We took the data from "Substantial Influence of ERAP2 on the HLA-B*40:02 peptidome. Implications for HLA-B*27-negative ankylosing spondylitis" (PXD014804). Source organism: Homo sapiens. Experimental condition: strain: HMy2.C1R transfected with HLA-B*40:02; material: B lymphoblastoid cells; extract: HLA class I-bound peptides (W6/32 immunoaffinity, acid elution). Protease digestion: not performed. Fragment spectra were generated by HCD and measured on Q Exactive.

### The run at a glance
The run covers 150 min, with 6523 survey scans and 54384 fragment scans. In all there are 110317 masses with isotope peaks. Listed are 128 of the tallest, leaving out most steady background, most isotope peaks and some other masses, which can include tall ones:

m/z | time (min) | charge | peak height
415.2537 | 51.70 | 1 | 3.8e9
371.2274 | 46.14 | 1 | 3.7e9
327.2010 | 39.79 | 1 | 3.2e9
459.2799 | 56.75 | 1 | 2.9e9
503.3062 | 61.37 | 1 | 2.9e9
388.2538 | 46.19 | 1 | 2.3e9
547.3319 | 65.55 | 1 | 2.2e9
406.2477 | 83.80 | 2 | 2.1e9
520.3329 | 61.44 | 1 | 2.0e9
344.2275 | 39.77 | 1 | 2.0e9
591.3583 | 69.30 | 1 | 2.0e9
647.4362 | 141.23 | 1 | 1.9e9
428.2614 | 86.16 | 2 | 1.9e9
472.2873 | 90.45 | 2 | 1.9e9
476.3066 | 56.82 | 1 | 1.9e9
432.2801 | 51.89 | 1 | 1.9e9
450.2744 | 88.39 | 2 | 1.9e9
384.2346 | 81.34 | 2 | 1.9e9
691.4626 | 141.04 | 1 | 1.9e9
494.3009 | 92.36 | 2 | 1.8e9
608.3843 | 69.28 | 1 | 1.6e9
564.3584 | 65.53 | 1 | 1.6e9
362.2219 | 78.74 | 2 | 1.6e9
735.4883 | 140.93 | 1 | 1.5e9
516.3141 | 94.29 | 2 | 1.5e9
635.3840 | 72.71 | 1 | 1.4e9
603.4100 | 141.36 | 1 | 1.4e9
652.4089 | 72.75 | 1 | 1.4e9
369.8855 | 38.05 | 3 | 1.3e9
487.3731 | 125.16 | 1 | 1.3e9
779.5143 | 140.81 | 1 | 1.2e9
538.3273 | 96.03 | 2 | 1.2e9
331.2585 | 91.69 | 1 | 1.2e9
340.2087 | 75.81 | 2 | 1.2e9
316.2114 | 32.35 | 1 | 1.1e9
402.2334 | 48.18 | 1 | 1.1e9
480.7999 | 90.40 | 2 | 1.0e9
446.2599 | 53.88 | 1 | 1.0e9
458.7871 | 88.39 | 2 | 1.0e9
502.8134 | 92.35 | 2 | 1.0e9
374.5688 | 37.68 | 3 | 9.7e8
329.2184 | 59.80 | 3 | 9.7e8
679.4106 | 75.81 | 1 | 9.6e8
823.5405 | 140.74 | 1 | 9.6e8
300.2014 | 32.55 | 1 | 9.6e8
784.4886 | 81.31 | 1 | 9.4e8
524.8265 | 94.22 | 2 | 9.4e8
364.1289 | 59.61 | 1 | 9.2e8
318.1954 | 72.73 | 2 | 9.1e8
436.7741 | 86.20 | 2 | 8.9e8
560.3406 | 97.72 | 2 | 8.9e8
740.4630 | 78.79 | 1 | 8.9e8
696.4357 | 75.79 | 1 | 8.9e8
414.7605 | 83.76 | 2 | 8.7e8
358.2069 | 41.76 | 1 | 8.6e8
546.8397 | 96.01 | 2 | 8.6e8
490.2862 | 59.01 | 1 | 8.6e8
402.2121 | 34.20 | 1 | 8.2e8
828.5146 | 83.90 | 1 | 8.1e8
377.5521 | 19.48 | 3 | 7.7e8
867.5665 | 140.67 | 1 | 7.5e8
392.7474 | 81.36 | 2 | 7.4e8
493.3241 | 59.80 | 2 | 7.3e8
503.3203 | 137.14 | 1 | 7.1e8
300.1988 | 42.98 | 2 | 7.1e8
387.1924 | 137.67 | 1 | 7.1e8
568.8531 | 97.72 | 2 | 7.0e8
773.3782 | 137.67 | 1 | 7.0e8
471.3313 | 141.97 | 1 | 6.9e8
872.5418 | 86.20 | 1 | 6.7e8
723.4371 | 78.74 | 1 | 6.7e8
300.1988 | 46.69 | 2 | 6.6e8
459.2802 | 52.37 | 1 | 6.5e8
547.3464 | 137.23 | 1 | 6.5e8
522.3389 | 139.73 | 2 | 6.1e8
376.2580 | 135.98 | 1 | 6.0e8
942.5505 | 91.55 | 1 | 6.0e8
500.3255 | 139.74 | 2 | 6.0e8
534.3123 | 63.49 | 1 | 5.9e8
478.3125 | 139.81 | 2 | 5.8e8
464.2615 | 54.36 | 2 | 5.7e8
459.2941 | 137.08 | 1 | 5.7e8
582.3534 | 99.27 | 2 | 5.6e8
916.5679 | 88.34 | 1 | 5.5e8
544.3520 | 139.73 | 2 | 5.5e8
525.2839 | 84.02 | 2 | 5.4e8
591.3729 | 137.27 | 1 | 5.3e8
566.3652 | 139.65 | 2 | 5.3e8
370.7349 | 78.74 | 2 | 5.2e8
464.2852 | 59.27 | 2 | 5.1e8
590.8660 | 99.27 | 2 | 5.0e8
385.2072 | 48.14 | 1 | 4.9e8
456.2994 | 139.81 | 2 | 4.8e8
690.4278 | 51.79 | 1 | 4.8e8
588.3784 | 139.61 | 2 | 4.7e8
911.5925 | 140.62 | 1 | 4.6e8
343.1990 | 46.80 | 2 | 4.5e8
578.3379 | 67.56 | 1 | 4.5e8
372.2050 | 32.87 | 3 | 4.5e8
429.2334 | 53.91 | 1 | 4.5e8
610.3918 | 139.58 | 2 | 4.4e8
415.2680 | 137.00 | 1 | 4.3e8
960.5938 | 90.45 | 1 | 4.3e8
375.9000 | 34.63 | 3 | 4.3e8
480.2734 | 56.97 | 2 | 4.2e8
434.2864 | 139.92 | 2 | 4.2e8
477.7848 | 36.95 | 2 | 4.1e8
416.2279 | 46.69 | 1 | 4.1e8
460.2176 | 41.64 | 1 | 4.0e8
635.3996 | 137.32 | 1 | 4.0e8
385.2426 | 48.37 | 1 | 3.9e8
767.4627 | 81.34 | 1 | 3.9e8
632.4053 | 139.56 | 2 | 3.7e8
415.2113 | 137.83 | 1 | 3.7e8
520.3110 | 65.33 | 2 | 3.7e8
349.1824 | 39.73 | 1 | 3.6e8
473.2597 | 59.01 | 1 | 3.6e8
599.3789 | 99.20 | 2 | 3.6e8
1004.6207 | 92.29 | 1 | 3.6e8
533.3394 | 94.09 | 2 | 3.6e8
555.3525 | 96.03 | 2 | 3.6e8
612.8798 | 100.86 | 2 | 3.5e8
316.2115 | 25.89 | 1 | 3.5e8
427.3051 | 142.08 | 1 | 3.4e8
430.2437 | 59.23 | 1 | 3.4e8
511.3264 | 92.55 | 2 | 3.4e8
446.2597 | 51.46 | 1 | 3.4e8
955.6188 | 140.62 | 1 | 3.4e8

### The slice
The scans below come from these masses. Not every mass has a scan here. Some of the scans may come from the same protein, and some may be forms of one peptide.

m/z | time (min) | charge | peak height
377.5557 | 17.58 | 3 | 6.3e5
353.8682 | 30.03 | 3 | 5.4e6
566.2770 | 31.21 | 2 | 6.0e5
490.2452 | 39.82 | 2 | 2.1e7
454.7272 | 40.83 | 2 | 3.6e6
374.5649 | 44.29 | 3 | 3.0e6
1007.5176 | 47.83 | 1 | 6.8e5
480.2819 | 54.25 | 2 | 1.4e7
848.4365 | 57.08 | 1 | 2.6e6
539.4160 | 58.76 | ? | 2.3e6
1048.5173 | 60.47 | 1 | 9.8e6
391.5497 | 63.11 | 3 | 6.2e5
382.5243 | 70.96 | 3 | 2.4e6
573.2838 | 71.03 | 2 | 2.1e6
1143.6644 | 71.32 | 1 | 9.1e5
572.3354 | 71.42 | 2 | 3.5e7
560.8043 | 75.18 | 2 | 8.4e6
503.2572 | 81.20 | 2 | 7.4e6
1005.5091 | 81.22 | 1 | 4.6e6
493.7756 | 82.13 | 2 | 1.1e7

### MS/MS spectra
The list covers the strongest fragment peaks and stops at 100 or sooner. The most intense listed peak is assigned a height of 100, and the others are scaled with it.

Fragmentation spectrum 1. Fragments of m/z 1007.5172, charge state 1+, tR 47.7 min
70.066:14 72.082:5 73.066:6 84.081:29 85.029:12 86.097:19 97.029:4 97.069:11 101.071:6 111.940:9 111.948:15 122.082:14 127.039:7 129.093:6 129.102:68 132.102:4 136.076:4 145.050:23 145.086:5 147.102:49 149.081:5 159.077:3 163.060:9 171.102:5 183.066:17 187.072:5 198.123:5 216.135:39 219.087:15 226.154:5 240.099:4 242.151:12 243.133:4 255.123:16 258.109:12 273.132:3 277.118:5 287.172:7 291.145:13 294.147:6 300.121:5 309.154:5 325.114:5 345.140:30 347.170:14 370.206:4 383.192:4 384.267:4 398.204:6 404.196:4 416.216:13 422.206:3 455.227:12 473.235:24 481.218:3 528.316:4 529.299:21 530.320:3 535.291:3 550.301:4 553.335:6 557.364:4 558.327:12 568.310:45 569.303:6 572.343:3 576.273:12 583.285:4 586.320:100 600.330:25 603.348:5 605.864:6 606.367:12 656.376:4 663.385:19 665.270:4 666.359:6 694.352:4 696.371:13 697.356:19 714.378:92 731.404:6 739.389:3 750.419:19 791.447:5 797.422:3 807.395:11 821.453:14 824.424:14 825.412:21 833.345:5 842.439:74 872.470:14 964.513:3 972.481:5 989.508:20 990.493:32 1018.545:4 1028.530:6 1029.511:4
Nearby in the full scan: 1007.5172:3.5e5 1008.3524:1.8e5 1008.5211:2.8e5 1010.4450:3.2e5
Putative IDs:
* GEASKLQQF	99%
Source protein: Spectrin beta chain, non-erythrocytic 1 (SPTBN1, Q01082)
Ion assignments:
586.320 b6
714.378 b7
842.439 b8
568.310 b6-H2O
216.135 internal SK
990.493 parent-NH3
345.140 b4
84.081 imm(K-NH3)
473.235 b5
825.412 b8-NH3
989.508 parent-H2O
86.097 imm(L/I)
697.356 b7-NH3
750.419 y6
663.385 y5
824.424 b8-H2O
821.453 y7
416.216 internal EASK
696.371 b7-H2O
258.109 b3
242.151 internal LQ
455.227 b5-H2O
558.327 a6
287.172 internal ASK
294.147 y2
101.071 imm(Q)
198.123 internal SK-H2O
187.072 b2
404.196 y3-H2O
370.206 internal LQQ
422.206 y3
159.077 a2
535.291 y4

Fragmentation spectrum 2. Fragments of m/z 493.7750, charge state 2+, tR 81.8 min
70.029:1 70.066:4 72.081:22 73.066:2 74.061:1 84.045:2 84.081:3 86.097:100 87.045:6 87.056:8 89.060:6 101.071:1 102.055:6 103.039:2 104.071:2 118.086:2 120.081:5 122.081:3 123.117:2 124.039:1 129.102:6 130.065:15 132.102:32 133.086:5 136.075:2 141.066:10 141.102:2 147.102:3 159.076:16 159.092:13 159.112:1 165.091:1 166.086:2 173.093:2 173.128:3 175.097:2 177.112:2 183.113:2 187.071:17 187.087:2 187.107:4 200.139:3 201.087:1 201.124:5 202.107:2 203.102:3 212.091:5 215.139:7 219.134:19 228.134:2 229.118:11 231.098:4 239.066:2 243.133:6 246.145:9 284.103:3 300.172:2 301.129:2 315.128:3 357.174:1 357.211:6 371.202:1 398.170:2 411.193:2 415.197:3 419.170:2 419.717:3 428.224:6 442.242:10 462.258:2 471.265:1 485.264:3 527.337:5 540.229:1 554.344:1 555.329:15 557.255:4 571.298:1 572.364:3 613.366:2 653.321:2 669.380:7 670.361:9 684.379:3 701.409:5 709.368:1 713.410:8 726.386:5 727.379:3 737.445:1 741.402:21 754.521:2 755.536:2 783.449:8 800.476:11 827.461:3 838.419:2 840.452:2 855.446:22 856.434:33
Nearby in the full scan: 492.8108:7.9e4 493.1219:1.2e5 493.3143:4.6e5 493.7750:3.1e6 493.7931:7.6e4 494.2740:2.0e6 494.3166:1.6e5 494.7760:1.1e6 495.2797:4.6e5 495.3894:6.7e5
Putative IDs:
* GEVRIWNL	99%
Source protein: DDB1- and CUL4-associated factor 13 (DCAF13, Q9NV06)
Ion assignments:
86.097 imm(L/I)
132.102 y1
72.081 imm(V)
855.446 b7
741.402 b6
187.071 b2
159.076 a2
555.329 b5
159.092 imm(W)
800.476 y6
229.118 y2-NH3
442.242 b4
246.145 y2
87.056 imm(N)
783.449 y6-NH3
713.410 a6
428.224 b7^2
102.055 imm(E)
701.409 y5
419.717 b7-NH3^2
684.379 y5-NH3
415.197 y3-NH3
485.264 parent-NH3^2
301.129 internal WN
228.134 y2-H2O
300.172 internal IW
84.045 imm(E-H2O)
838.419 b7-NH3
371.202 b6^2

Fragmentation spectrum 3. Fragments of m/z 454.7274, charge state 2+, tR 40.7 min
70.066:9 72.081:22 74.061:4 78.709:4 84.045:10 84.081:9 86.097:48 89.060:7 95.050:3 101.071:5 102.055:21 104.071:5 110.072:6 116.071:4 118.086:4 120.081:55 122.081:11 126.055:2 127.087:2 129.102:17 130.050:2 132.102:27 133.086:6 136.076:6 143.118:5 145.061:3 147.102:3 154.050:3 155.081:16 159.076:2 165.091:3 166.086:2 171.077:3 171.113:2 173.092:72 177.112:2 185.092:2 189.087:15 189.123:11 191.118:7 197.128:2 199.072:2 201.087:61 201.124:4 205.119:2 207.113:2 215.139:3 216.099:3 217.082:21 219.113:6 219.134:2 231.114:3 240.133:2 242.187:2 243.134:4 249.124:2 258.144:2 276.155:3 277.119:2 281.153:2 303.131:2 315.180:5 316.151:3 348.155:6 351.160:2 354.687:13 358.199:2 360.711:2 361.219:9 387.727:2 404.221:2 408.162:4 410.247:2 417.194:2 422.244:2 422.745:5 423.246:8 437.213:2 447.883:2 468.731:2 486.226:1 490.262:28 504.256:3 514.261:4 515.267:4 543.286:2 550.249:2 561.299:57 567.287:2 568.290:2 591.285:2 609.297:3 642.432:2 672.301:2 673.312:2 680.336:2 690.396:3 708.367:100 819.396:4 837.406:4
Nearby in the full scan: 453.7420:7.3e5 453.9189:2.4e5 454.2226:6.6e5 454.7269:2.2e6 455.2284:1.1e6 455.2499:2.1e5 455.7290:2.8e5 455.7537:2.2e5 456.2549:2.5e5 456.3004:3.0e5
Putative IDs:
* AEFAERSV	99%
Source protein: Tropomyosin beta chain (TPM2, P07951) (or a close relative)
Ion assignments:
708.367 y6
173.092 a2
201.087 b2
561.299 y5
120.081 imm(F)
490.262 y4
72.081 imm(V)
102.055 imm(E)
354.687 y6^2
84.045 imm(E-H2O)
361.219 y3
191.118 internal FA-CO
348.155 b3
219.113 internal FA
118.086 y1
819.396 y7-H2O
837.406 y7
504.256 internal FAER
249.124 internal EF-CO
205.119 y2
281.153 y5^2
277.119 internal EF
543.286 y5-H2O

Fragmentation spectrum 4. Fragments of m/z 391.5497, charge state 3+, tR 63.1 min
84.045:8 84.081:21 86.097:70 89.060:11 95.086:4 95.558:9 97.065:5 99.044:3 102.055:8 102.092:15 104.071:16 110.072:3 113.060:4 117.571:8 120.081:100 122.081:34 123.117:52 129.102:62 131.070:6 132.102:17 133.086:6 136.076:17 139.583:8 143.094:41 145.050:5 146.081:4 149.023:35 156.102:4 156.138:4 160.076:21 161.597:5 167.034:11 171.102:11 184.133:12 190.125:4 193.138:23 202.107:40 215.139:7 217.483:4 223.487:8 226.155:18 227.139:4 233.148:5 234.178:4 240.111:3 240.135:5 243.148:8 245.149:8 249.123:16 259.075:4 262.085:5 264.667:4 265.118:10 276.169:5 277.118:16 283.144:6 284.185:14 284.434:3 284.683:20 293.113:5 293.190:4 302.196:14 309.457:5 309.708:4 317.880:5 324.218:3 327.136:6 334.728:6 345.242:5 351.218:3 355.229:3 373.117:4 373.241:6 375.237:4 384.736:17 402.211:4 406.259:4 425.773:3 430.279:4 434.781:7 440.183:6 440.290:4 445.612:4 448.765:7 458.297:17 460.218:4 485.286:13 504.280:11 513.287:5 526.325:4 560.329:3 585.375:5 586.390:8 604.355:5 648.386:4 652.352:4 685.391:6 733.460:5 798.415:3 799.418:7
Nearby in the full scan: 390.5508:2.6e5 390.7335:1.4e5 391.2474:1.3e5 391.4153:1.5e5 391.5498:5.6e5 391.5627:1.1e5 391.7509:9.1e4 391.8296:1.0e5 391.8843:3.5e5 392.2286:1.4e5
Putative IDs:
* FEYFKPKTL	99%
Source protein: Calcineurin-binding protein cabin-1 (CABIN1, Q9Y6J0)
Ion assignments:
120.081 imm(F)
86.097 imm(L/I)
84.081 imm(K-NH3)
132.102 y1
136.076 imm(Y)
458.297 y4
277.118 b2
249.123 a2
504.280 y8-H2O^2
84.045 imm(E-H2O)
586.390 y5
102.055 imm(E)
448.765 y7^2
215.139 y2-H2O
440.183 b3
733.460 y6
513.287 y8^2
233.148 y2
440.290 y4-H2O

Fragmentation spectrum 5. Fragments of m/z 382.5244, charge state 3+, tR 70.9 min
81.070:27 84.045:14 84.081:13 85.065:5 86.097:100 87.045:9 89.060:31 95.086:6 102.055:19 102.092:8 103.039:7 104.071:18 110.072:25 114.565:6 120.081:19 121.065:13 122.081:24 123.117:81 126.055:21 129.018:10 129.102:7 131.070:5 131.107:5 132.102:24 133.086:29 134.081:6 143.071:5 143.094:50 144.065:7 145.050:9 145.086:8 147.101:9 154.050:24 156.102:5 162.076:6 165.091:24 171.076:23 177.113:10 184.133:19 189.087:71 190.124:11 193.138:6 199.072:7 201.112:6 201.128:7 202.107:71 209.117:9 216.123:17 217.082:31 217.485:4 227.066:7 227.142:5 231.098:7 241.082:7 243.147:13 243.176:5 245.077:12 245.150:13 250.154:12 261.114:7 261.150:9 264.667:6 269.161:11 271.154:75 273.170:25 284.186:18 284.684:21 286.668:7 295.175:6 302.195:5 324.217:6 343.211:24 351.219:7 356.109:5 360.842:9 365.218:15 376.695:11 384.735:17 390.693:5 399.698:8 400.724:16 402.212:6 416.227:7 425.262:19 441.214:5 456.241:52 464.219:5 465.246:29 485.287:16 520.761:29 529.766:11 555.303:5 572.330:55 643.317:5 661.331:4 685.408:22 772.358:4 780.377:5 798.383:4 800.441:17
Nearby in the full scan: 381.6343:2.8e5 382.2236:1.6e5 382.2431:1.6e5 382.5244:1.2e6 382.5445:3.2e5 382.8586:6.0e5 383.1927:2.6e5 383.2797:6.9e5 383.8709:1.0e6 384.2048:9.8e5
Putative IDs:
* SEEDIFRHL	99%
Source protein: DNA-directed DNA/RNA polymerase mu (POLM, Q9NP87)
Ion assignments:
86.097 imm(L/I)
189.087 a2
572.330 y4
456.241 y7-H2O^2
217.082 b2
465.246 y7^2
520.761 y8-H2O^2
110.072 imm(H)
132.102 y1
343.211 y5^2
685.408 y5
120.081 imm(F)
425.262 y3
102.055 imm(E)
800.441 y6
400.724 y6^2
84.045 imm(E-H2O)
529.766 y8^2
269.161 y2
199.072 b2-H2O
286.668 y4^2
555.303 y4-NH3

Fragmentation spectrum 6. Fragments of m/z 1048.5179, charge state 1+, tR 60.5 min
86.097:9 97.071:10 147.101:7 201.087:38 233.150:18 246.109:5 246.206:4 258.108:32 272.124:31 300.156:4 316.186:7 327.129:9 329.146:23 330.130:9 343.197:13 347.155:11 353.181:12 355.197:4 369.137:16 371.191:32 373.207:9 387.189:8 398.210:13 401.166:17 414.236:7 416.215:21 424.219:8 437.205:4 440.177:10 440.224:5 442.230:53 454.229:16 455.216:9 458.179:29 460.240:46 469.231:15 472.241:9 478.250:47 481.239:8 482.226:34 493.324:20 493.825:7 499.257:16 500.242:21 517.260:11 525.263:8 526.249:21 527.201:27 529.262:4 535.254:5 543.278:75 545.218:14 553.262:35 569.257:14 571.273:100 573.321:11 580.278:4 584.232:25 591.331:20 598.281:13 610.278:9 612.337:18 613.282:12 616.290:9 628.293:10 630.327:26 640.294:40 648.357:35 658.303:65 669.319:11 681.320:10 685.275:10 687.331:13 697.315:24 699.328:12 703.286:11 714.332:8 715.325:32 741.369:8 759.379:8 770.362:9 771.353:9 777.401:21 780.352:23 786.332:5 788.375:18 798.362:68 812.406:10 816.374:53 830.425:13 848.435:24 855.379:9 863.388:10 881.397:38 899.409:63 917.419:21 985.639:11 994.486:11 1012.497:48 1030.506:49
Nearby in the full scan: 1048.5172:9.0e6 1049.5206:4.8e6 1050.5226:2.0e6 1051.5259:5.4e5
Putative IDs:
* AEAEGLSGTTL	99%
Source protein: Prenylated Rab acceptor protein 1 (RABAC1, Q9UI14)
Ion assignments:
571.273 b6
543.278 a6
798.362 b9-H2O
658.303 b7
899.409 b10-H2O
816.374 b9
1030.506 parent-H2O
478.250 y5
460.240 y5-H2O
640.294 b7-H2O
201.087 b2
553.262 b6-H2O
648.357 y7
715.325 b8
371.191 internal AEGL
258.108 internal AEG
272.124 b3
697.315 b8-H2O
848.435 y9
917.419 b10
777.401 y8
591.331 y6
788.375 a9
233.150 y2
401.166 b4
830.425 y9-H2O
687.331 a8
573.321 y6-H2O
347.155 internal SGTT
440.177 b5-H2O
373.207 y4-H2O
330.130 internal EAE
86.097 imm(L/I)
387.189 internal EGLS
316.186 y3-H2O
246.109 internal SGT
300.156 internal EGL

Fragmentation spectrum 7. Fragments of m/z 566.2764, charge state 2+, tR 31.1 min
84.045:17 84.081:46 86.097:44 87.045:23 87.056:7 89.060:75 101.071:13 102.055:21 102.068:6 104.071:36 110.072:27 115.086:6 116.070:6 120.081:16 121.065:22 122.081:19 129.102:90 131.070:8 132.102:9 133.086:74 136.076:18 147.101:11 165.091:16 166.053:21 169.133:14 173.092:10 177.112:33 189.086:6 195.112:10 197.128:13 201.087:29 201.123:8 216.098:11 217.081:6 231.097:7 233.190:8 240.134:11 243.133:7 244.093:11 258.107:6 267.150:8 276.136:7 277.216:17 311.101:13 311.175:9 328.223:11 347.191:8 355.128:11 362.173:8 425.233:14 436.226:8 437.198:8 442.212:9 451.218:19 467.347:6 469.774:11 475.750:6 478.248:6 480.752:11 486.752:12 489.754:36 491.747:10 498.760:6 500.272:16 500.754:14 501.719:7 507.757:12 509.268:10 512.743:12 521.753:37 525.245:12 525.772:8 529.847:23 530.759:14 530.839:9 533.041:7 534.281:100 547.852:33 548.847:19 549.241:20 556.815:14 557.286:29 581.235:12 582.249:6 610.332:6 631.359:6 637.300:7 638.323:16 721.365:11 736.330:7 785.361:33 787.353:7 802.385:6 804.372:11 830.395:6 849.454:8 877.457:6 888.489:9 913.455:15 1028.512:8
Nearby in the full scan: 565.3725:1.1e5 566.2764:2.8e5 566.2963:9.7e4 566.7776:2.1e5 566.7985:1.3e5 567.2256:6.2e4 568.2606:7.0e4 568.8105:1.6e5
Putative IDs:
* [-17.0265]-QEQRIM[+15.9949]KEA	65%
Source protein: DDB1- and CUL4-associated factor 13 (DCAF13, Q9NV06), if the peptide is right
Ion assignments:
534.281 parent-CH4SO^2
84.081 imm(K-NH3)
86.097 imm(L/I)
521.753 b8^2
785.361 b6
201.087 y2-H2O
102.055 imm(E)
84.045 a1
638.323 b5
913.455 b7
101.071 imm(Q)
512.743 b8-H2O^2
525.245 b4
721.365 b6-CH4SO
347.191 y3
849.454 b7-CH4SO
610.332 a5

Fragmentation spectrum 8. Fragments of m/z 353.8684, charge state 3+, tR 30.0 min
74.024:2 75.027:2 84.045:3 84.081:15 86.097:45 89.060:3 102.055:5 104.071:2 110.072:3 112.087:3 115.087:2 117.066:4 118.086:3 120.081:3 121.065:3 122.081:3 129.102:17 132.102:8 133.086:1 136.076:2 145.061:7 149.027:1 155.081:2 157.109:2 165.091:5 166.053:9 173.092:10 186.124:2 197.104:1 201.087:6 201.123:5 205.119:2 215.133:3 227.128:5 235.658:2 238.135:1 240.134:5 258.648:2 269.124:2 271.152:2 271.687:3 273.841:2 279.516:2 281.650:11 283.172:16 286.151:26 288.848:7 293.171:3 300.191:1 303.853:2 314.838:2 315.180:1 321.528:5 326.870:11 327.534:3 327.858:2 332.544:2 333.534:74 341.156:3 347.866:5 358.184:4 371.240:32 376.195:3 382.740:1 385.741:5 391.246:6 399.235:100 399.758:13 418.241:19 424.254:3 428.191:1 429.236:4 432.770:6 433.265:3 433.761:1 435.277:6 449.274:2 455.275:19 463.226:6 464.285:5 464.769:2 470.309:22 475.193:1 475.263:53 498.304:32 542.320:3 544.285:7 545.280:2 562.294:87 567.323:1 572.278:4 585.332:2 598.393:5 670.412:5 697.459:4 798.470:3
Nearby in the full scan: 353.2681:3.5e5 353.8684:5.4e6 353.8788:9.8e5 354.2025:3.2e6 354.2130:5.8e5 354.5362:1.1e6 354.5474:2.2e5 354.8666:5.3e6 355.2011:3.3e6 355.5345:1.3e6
Putative IDs:
* RELVSGGRSV	99%
Source protein: DNA replication licensing factor MCM7 (MCM7, P33993)
Ion assignments:
399.235 b3
562.294 y6
475.263 y5
86.097 imm(L/I)
371.240 a3
498.304 b4
286.151 b2
470.309 a4
418.241 y4
281.650 y6^2
145.061 internal SG
544.285 y6-H2O
347.866 parent-H2O^3
102.055 imm(E)
358.184 internal SGGR
117.066 internal SG-CO
429.236 internal ELVS
293.171 b5^2
118.086 y1
84.045 imm(E-H2O)
112.087 imm(R-NH3)
205.119 y2
585.332 b5
269.124 b2-NH3
271.152 internal GGR
238.135 y5^2
567.323 b5-H2O
300.191 internal LVS

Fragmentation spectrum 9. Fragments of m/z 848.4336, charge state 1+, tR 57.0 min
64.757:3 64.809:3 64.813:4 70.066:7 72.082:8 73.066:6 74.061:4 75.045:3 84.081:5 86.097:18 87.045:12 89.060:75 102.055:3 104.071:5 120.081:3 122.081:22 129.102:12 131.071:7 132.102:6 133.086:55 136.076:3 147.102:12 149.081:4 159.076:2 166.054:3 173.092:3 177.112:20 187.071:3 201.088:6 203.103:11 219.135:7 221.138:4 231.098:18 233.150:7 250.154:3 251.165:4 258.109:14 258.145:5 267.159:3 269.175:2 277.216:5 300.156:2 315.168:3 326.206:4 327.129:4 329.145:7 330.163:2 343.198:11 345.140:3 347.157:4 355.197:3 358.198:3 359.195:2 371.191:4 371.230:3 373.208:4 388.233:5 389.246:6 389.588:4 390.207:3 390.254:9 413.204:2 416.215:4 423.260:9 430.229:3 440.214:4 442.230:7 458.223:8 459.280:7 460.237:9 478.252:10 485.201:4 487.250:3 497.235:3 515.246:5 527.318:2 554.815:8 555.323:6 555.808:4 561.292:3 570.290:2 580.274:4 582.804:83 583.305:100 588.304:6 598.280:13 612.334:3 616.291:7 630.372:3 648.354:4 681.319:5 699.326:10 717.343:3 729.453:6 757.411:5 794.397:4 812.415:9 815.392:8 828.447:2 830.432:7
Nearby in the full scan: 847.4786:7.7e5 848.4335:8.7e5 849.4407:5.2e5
Relative to scan 6, the neutral mass is about 200.08 Da lighter. Recurring here: scan 6's b2, y2, y5 and y7. Shifted by that mass: scan 6's b6 to 371.191 (b4 here), b7 to 458.223 (b5 here), b8 to 515.246 (b6 here), b9 to 616.291 (b7 here), b10 to 717.343 (b8 here).
Putative IDs:
* AEGLSGTTL	99%
Source protein: Prenylated Rab acceptor protein 1 (RABAC1, Q9UI14)
Ion assignments:
86.097 imm(L/I)
258.109 b3
598.280 b7-H2O
343.198 a4
699.326 b8-H2O
478.252 y5
460.237 y5-H2O
458.223 b5
233.150 y2
616.291 b7
830.432 parent-H2O
132.102 y1
201.088 b2
515.246 b6
371.191 b4
74.061 imm(T)
373.208 y4-H2O
648.354 y7
440.214 b5-H2O
717.343 b8
487.250 a6
497.235 b6-H2O
430.229 a5
173.092 a2
102.055 imm(E)

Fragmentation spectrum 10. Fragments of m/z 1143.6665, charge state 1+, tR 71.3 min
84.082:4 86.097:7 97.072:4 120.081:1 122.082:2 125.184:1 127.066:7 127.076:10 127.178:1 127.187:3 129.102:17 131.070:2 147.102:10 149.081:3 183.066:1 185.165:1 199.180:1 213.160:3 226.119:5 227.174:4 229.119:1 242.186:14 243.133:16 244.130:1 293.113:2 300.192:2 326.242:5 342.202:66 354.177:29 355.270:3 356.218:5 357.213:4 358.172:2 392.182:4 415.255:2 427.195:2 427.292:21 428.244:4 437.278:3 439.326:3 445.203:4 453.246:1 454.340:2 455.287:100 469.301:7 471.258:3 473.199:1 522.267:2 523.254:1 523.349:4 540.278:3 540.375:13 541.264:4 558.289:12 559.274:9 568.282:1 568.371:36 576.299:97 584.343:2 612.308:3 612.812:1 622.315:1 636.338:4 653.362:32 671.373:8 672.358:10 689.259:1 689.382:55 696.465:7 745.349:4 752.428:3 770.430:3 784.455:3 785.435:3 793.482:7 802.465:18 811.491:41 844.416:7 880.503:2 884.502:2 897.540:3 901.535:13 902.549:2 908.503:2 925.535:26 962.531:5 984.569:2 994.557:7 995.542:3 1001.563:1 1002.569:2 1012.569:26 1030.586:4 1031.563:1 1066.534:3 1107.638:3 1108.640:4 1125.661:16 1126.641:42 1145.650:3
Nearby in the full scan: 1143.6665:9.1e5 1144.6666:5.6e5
Putative IDs:
* LEVIIKDNSL	99%
Source protein: Cyclin-dependent kinase 7 (CDK7, P50613)
Ion assignments:
455.287 b4
576.299 y5
342.202 b3
689.382 y6
1126.641 parent-NH3
811.491 b7
568.371 b5
925.535 b8
1012.569 b9
427.292 a4
802.465 y7
1125.661 parent-H2O
243.133 b2
242.186 internal IK
540.375 a5
901.535 y8
558.289 y5-H2O
672.358 y6-NH3
559.274 y5-NH3
671.373 y6-H2O
793.482 b7-H2O
86.097 imm(L/I)
696.465 b6
994.557 b9-H2O
326.242 internal VII
84.082 imm(K-NH3)
445.203 internal KDNS
227.174 internal II
357.213 internal IKD
1030.586 y9
471.258 internal IKDN
213.160 internal VI
355.270 internal IIK
995.542 b9-NH3
785.435 y7-NH3
897.540 a8
784.455 y7-H2O
908.503 b8-NH3
884.502 y8-NH3
454.340 internal VIIK
358.172 internal KDN
984.569 a9
199.180 internal II-CO
185.165 internal VI-CO
229.119 internal EV
244.130 internal KD

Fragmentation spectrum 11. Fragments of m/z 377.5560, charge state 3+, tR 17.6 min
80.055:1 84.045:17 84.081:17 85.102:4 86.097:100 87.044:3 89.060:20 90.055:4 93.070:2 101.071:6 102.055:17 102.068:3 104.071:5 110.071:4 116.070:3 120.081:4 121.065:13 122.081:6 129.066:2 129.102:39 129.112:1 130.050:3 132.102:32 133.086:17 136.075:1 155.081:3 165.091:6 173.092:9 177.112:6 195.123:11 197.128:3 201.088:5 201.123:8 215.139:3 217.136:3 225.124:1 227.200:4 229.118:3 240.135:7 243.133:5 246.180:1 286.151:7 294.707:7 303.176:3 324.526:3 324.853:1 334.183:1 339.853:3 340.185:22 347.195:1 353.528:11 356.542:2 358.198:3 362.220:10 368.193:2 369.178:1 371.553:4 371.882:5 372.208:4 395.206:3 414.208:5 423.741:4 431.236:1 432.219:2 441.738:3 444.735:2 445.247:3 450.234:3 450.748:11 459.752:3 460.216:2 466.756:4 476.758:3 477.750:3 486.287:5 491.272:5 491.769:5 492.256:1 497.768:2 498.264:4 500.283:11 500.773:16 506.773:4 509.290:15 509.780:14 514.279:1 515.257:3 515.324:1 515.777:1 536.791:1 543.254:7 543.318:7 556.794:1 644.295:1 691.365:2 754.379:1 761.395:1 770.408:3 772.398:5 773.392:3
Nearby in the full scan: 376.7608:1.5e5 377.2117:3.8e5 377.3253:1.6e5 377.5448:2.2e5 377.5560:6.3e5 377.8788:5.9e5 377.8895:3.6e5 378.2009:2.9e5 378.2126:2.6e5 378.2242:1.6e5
Putative IDs:
* REQETKKVL	99%
Source protein: MAX gene-associated protein (MGA, Q8IWI9)
Ion assignments:
86.097 imm(L/I)
132.102 y1
84.045 imm(E-H2O)
84.081 imm(K-NH3)
102.055 imm(E)
450.748 b7^2
500.283 b8^2
286.151 b2
543.254 b4
294.707 y5^2
101.071 imm(Q)
772.398 b6
414.208 b3
491.769 b8-NH3^2
371.882 parent-NH3^3
491.272 b8-H2O^2
371.553 parent-H2O^3
441.738 b7-H2O^2
515.257 a4
644.295 b5
754.379 b6-H2O
129.112 a1

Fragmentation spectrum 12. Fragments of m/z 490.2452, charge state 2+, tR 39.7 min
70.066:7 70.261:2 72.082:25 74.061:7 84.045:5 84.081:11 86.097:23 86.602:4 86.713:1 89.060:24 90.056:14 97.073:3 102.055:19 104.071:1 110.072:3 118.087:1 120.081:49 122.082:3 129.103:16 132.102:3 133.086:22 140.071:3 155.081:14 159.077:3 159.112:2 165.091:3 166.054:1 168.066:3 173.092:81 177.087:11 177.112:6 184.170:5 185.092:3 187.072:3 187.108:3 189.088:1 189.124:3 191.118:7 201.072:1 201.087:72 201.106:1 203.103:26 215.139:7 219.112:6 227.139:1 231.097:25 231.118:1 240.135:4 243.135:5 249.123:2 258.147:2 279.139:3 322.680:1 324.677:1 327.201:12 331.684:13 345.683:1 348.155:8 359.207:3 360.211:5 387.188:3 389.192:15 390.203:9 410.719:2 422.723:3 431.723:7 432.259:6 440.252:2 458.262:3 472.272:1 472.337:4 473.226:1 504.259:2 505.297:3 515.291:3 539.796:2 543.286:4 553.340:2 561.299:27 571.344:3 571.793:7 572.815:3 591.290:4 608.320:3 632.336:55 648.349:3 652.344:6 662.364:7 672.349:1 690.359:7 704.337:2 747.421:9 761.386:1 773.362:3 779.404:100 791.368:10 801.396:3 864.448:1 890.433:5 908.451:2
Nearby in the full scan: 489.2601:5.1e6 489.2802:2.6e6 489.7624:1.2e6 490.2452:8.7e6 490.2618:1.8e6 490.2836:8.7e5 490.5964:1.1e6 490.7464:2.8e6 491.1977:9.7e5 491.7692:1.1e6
Against scan 3, the neutral mass is about 71.04 Da heavier. Shared peaks include scan 3's b2 and b3. Moved by the same mass: scan 3's y1 to 189.124 (y2 here), y3 to 432.259 (y4 here), y4 to 561.299 (y5 here), y5 to 632.336 (y6 here), y6 to 779.404 (y7 here).
Putative IDs:
* AEFAERSVA	99%
Source protein: Tropomyosin beta chain (TPM2, P07951) (or a close relative)
Ion assignments:
779.404 y7
173.092 a2
201.087 b2
632.336 y6
120.081 imm(F)
561.299 y5
72.082 imm(V)
102.055 imm(E)
90.056 y1
791.368 b7
390.203 y7^2
348.155 b3
191.118 internal FA-CO
219.112 internal FA
432.259 y4
890.433 b8
84.045 imm(E-H2O)
543.286 y5-H2O
387.188 b7-H2O^2
187.108 internal SV
189.124 y2
773.362 b7-H2O
504.259 internal FAER
908.451 y8
258.147 y3-H2O
704.337 b6
159.112 internal SV-CO
761.386 y7-H2O

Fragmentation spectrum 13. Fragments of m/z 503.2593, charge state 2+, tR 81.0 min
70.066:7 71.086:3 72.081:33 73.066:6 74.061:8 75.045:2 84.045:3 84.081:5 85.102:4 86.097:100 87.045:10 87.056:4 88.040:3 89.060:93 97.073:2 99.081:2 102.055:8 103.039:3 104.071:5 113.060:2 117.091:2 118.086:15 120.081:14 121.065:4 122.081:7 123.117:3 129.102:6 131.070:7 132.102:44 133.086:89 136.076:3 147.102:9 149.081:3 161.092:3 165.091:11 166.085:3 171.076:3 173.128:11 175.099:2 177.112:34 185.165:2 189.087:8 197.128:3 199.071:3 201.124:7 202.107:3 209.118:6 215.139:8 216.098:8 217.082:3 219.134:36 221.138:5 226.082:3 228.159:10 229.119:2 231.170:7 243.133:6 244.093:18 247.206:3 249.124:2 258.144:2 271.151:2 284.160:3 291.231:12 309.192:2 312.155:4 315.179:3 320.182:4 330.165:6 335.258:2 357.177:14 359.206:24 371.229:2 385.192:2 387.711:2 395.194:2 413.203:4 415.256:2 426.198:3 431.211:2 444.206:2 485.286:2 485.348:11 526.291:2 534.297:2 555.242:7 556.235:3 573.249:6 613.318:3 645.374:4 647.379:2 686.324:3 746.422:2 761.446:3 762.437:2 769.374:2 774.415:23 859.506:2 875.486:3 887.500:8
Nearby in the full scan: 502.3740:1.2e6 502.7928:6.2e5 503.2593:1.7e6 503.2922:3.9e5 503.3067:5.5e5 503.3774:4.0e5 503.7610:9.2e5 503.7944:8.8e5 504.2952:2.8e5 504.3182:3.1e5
Putative IDs:
* NEISEITSI	99%
Source protein: Histone acetyltransferase KAT5 (KAT5, Q92993)
Ion assignments:
86.097 imm(L/I)
132.102 y1
219.134 y2
244.093 b2
357.177 b3
216.098 a2
74.061 imm(T)
102.055 imm(E)
555.242 b5-H2O
201.124 y2-H2O
330.165 internal EIS
573.249 b5
312.155 internal EIS-H2O
320.182 y3
87.056 a1
84.045 imm(E-H2O)
226.082 b2-H2O
426.198 b4-H2O
444.206 b4
431.211 internal SEIT
415.256 y4-H2O
769.374 b7-H2O

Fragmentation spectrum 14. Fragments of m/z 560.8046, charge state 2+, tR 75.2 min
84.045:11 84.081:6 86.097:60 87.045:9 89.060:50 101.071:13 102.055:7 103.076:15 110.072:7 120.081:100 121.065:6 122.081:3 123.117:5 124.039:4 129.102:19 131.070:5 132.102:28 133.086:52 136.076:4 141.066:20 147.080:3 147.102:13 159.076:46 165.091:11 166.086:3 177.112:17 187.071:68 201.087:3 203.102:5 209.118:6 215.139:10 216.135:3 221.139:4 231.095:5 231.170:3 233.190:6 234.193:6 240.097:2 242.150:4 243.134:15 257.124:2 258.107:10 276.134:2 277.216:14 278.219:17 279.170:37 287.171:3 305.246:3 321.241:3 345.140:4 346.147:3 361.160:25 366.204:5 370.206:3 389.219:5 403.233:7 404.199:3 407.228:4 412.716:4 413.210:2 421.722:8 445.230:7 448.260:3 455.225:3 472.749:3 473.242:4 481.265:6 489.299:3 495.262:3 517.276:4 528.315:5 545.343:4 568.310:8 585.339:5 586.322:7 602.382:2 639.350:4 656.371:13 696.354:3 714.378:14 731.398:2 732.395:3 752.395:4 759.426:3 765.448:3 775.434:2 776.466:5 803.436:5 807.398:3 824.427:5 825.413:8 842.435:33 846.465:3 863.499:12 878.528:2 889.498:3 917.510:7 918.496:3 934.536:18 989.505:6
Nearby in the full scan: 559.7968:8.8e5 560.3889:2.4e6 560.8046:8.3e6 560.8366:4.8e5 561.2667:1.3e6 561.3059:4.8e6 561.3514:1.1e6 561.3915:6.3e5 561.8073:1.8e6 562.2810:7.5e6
Against scan 1, this peptide measures about 113.08 Da heavier. The peaks in common include that scan's b2, b3, b4, b6, b7 and b8. Shifted by that mass: scan 1's y2 to 407.228 (y3 here), y5 to 776.466 (y6 here), y6 to 863.499 (y7 here), y7 to 934.536 (y8 here).
Putative IDs:
* GEASKLQQFL	99%
Source protein: Spectrin beta chain, non-erythrocytic 1 (SPTBN1, Q01082)
Ion assignments:
120.081 imm(F)
187.071 b2
86.097 imm(L/I)
159.076 a2
279.170 y2
842.435 b8
132.102 y1
934.536 y8
714.378 b7
101.071 imm(Q)
863.499 y7
84.045 imm(E-H2O)
258.107 b3
568.310 b6-H2O
421.722 b8^2
825.413 b8-NH3
586.322 b6
102.055 imm(E)
917.510 y8-NH3
989.505 b9
84.081 imm(K-NH3)
776.466 y6
389.219 y3-H2O
824.427 b8-H2O
345.140 b4
242.150 internal LQ
412.716 b8-H2O^2
517.276 y4-H2O
407.228 y3
370.206 internal LQQ
287.171 internal ASK
846.465 y7-NH3
216.135 internal SK
201.087 internal EA
455.225 b5-H2O
240.097 b3-H2O
413.210 b8-NH3^2
257.124 internal QQ
276.134 internal QF

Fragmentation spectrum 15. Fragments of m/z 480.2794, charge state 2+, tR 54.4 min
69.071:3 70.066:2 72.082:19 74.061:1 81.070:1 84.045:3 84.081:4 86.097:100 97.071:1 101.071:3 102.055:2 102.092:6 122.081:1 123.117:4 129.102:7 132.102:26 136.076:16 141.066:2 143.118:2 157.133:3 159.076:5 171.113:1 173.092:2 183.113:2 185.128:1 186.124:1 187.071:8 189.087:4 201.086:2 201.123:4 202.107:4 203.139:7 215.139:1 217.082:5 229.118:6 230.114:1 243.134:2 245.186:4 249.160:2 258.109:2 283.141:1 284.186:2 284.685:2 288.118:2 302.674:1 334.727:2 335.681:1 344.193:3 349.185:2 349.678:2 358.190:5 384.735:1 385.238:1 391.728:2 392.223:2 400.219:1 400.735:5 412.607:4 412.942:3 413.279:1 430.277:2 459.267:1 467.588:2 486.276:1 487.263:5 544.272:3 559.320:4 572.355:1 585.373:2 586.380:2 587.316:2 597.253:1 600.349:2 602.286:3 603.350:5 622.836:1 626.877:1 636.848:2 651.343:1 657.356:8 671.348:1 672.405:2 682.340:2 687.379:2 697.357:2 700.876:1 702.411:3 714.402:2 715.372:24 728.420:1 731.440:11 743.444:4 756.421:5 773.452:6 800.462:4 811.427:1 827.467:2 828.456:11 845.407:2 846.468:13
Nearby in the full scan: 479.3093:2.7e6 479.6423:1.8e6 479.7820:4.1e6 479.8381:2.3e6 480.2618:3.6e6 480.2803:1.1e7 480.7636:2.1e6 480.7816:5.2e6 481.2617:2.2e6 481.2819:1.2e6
Putative IDs:
* IDTRTQIL	90%
Source protein: Spectrin beta chain, non-erythrocytic 1 (SPTBN1, Q01082)
Ion assignments:
86.097 imm(L/I)
132.102 y1
715.372 b6
846.468 y7
731.440 y6
828.456 b7
229.118 b2
217.082 internal DT
487.263 internal TRTQ
358.190 b6^2
245.186 y2
201.123 a2
189.087 internal DT-CO
800.462 a7
559.320 a5
84.045 imm(Q-NH3)
101.071 imm(Q)
697.357 b6-H2O
687.379 a6
349.185 b6-H2O^2
349.678 b6-NH3^2
587.316 b5
74.061 imm(T)
230.114 internal TQ
811.427 b7-NH3

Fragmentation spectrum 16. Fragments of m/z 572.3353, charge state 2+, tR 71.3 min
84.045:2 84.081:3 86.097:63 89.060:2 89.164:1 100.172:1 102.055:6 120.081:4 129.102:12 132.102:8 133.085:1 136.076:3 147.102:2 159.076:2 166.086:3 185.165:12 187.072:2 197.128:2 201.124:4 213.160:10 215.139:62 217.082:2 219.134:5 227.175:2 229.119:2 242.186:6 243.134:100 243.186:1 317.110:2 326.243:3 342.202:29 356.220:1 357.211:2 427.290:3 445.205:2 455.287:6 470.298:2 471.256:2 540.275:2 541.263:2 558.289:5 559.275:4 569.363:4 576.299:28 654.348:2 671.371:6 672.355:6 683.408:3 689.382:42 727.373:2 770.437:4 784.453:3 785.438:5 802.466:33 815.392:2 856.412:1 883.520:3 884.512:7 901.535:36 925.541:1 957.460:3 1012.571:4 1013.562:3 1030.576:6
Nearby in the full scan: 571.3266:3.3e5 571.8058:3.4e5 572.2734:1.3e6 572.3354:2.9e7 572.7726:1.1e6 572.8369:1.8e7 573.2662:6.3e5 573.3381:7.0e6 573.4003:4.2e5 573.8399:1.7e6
Same neutral mass as scan 10, in a different charge state and at about the same time. Recurring here: that scan's b4, b8, b9, y5, y6, y7, y8 and y9.
Putative IDs:
* LEVIIKDNSL	99%
Source protein: Cyclin-dependent kinase 7 (CDK7, P50613)
Ion assignments:
243.134 b2
86.097 imm(L/I)
215.139 a2
689.382 y6
901.535 y8
802.466 y7
342.202 b3
576.299 y5
185.165 internal VI-CO
213.160 internal VI
132.102 y1
884.512 y8-NH3
671.371 y6-H2O
1030.576 y9
102.055 imm(E)
455.287 b4
242.186 internal IK
672.355 y6-NH3
219.134 y2
785.438 y7-NH3
558.289 y5-H2O
1012.571 b9
201.124 y2-H2O
559.275 y5-NH3
427.290 a4
326.243 internal VII
883.520 y8-H2O
84.081 imm(K-NH3)
784.453 y7-H2O
470.298 internal IIKD
357.211 internal IKD
445.205 internal KDNS
84.045 imm(E-H2O)
229.119 internal EV
471.256 internal IKDN
227.175 internal II
317.110 internal DNS
925.541 b8

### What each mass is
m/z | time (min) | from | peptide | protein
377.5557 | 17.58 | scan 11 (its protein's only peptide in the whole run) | REQETKKVL | MGA (rests on one peptide)
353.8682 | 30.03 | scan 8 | RELVSGGRSV | MCM7
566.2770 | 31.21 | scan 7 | [-17.0265]-QEQRIM[+15.9949]KEA (uncertain) | DCAF13, if the peptide is right
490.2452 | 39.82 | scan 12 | AEFAERSVA | TPM2 (or a close relative)
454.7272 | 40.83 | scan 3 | AEFAERSV | TPM2 (or a close relative)
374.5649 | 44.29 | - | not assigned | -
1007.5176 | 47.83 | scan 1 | GEASKLQQF | SPTBN1
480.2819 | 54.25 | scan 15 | IDTRTQIL | SPTBN1
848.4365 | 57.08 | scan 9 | AEGLSGTTL | RABAC1
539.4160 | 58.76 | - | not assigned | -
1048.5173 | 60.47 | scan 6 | AEAEGLSGTTL | RABAC1
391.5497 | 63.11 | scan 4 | FEYFKPKTL | CABIN1
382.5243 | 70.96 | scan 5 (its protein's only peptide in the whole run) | SEEDIFRHL | POLM (rests on one peptide)
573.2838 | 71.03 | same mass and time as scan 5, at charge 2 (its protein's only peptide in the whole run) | SEEDIFRHL | POLM (rests on one peptide)
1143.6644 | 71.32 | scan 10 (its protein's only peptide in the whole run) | LEVIIKDNSL | CDK7 (rests on one peptide)
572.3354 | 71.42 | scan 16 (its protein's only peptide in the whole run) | LEVIIKDNSL | CDK7 (rests on one peptide)
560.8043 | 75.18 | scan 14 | GEASKLQQFL | SPTBN1
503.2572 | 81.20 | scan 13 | NEISEITSI | KAT5
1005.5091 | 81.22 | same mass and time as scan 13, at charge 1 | NEISEITSI | KAT5
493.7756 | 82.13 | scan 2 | GEVRIWNL | DCAF13

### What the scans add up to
- Scans 1, 14 and 15: 3 peptides of Spectrin beta chain, non-erythrocytic 1 (SPTBN1, Q01082). These scans cover residues 1059-1068 and 1794-1801 of its 2364 residues.
- Scans 3 and 12: 2 peptides of Tropomyosin beta chain (TPM2, P07951). These scans cover residues 239-247 of its 284 residues. Each could also come from a close relative.
- Scans 6 and 9: 2 peptides of Prenylated Rab acceptor protein 1 (RABAC1, Q9UI14). These scans cover residues 11-21 of its 185 residues.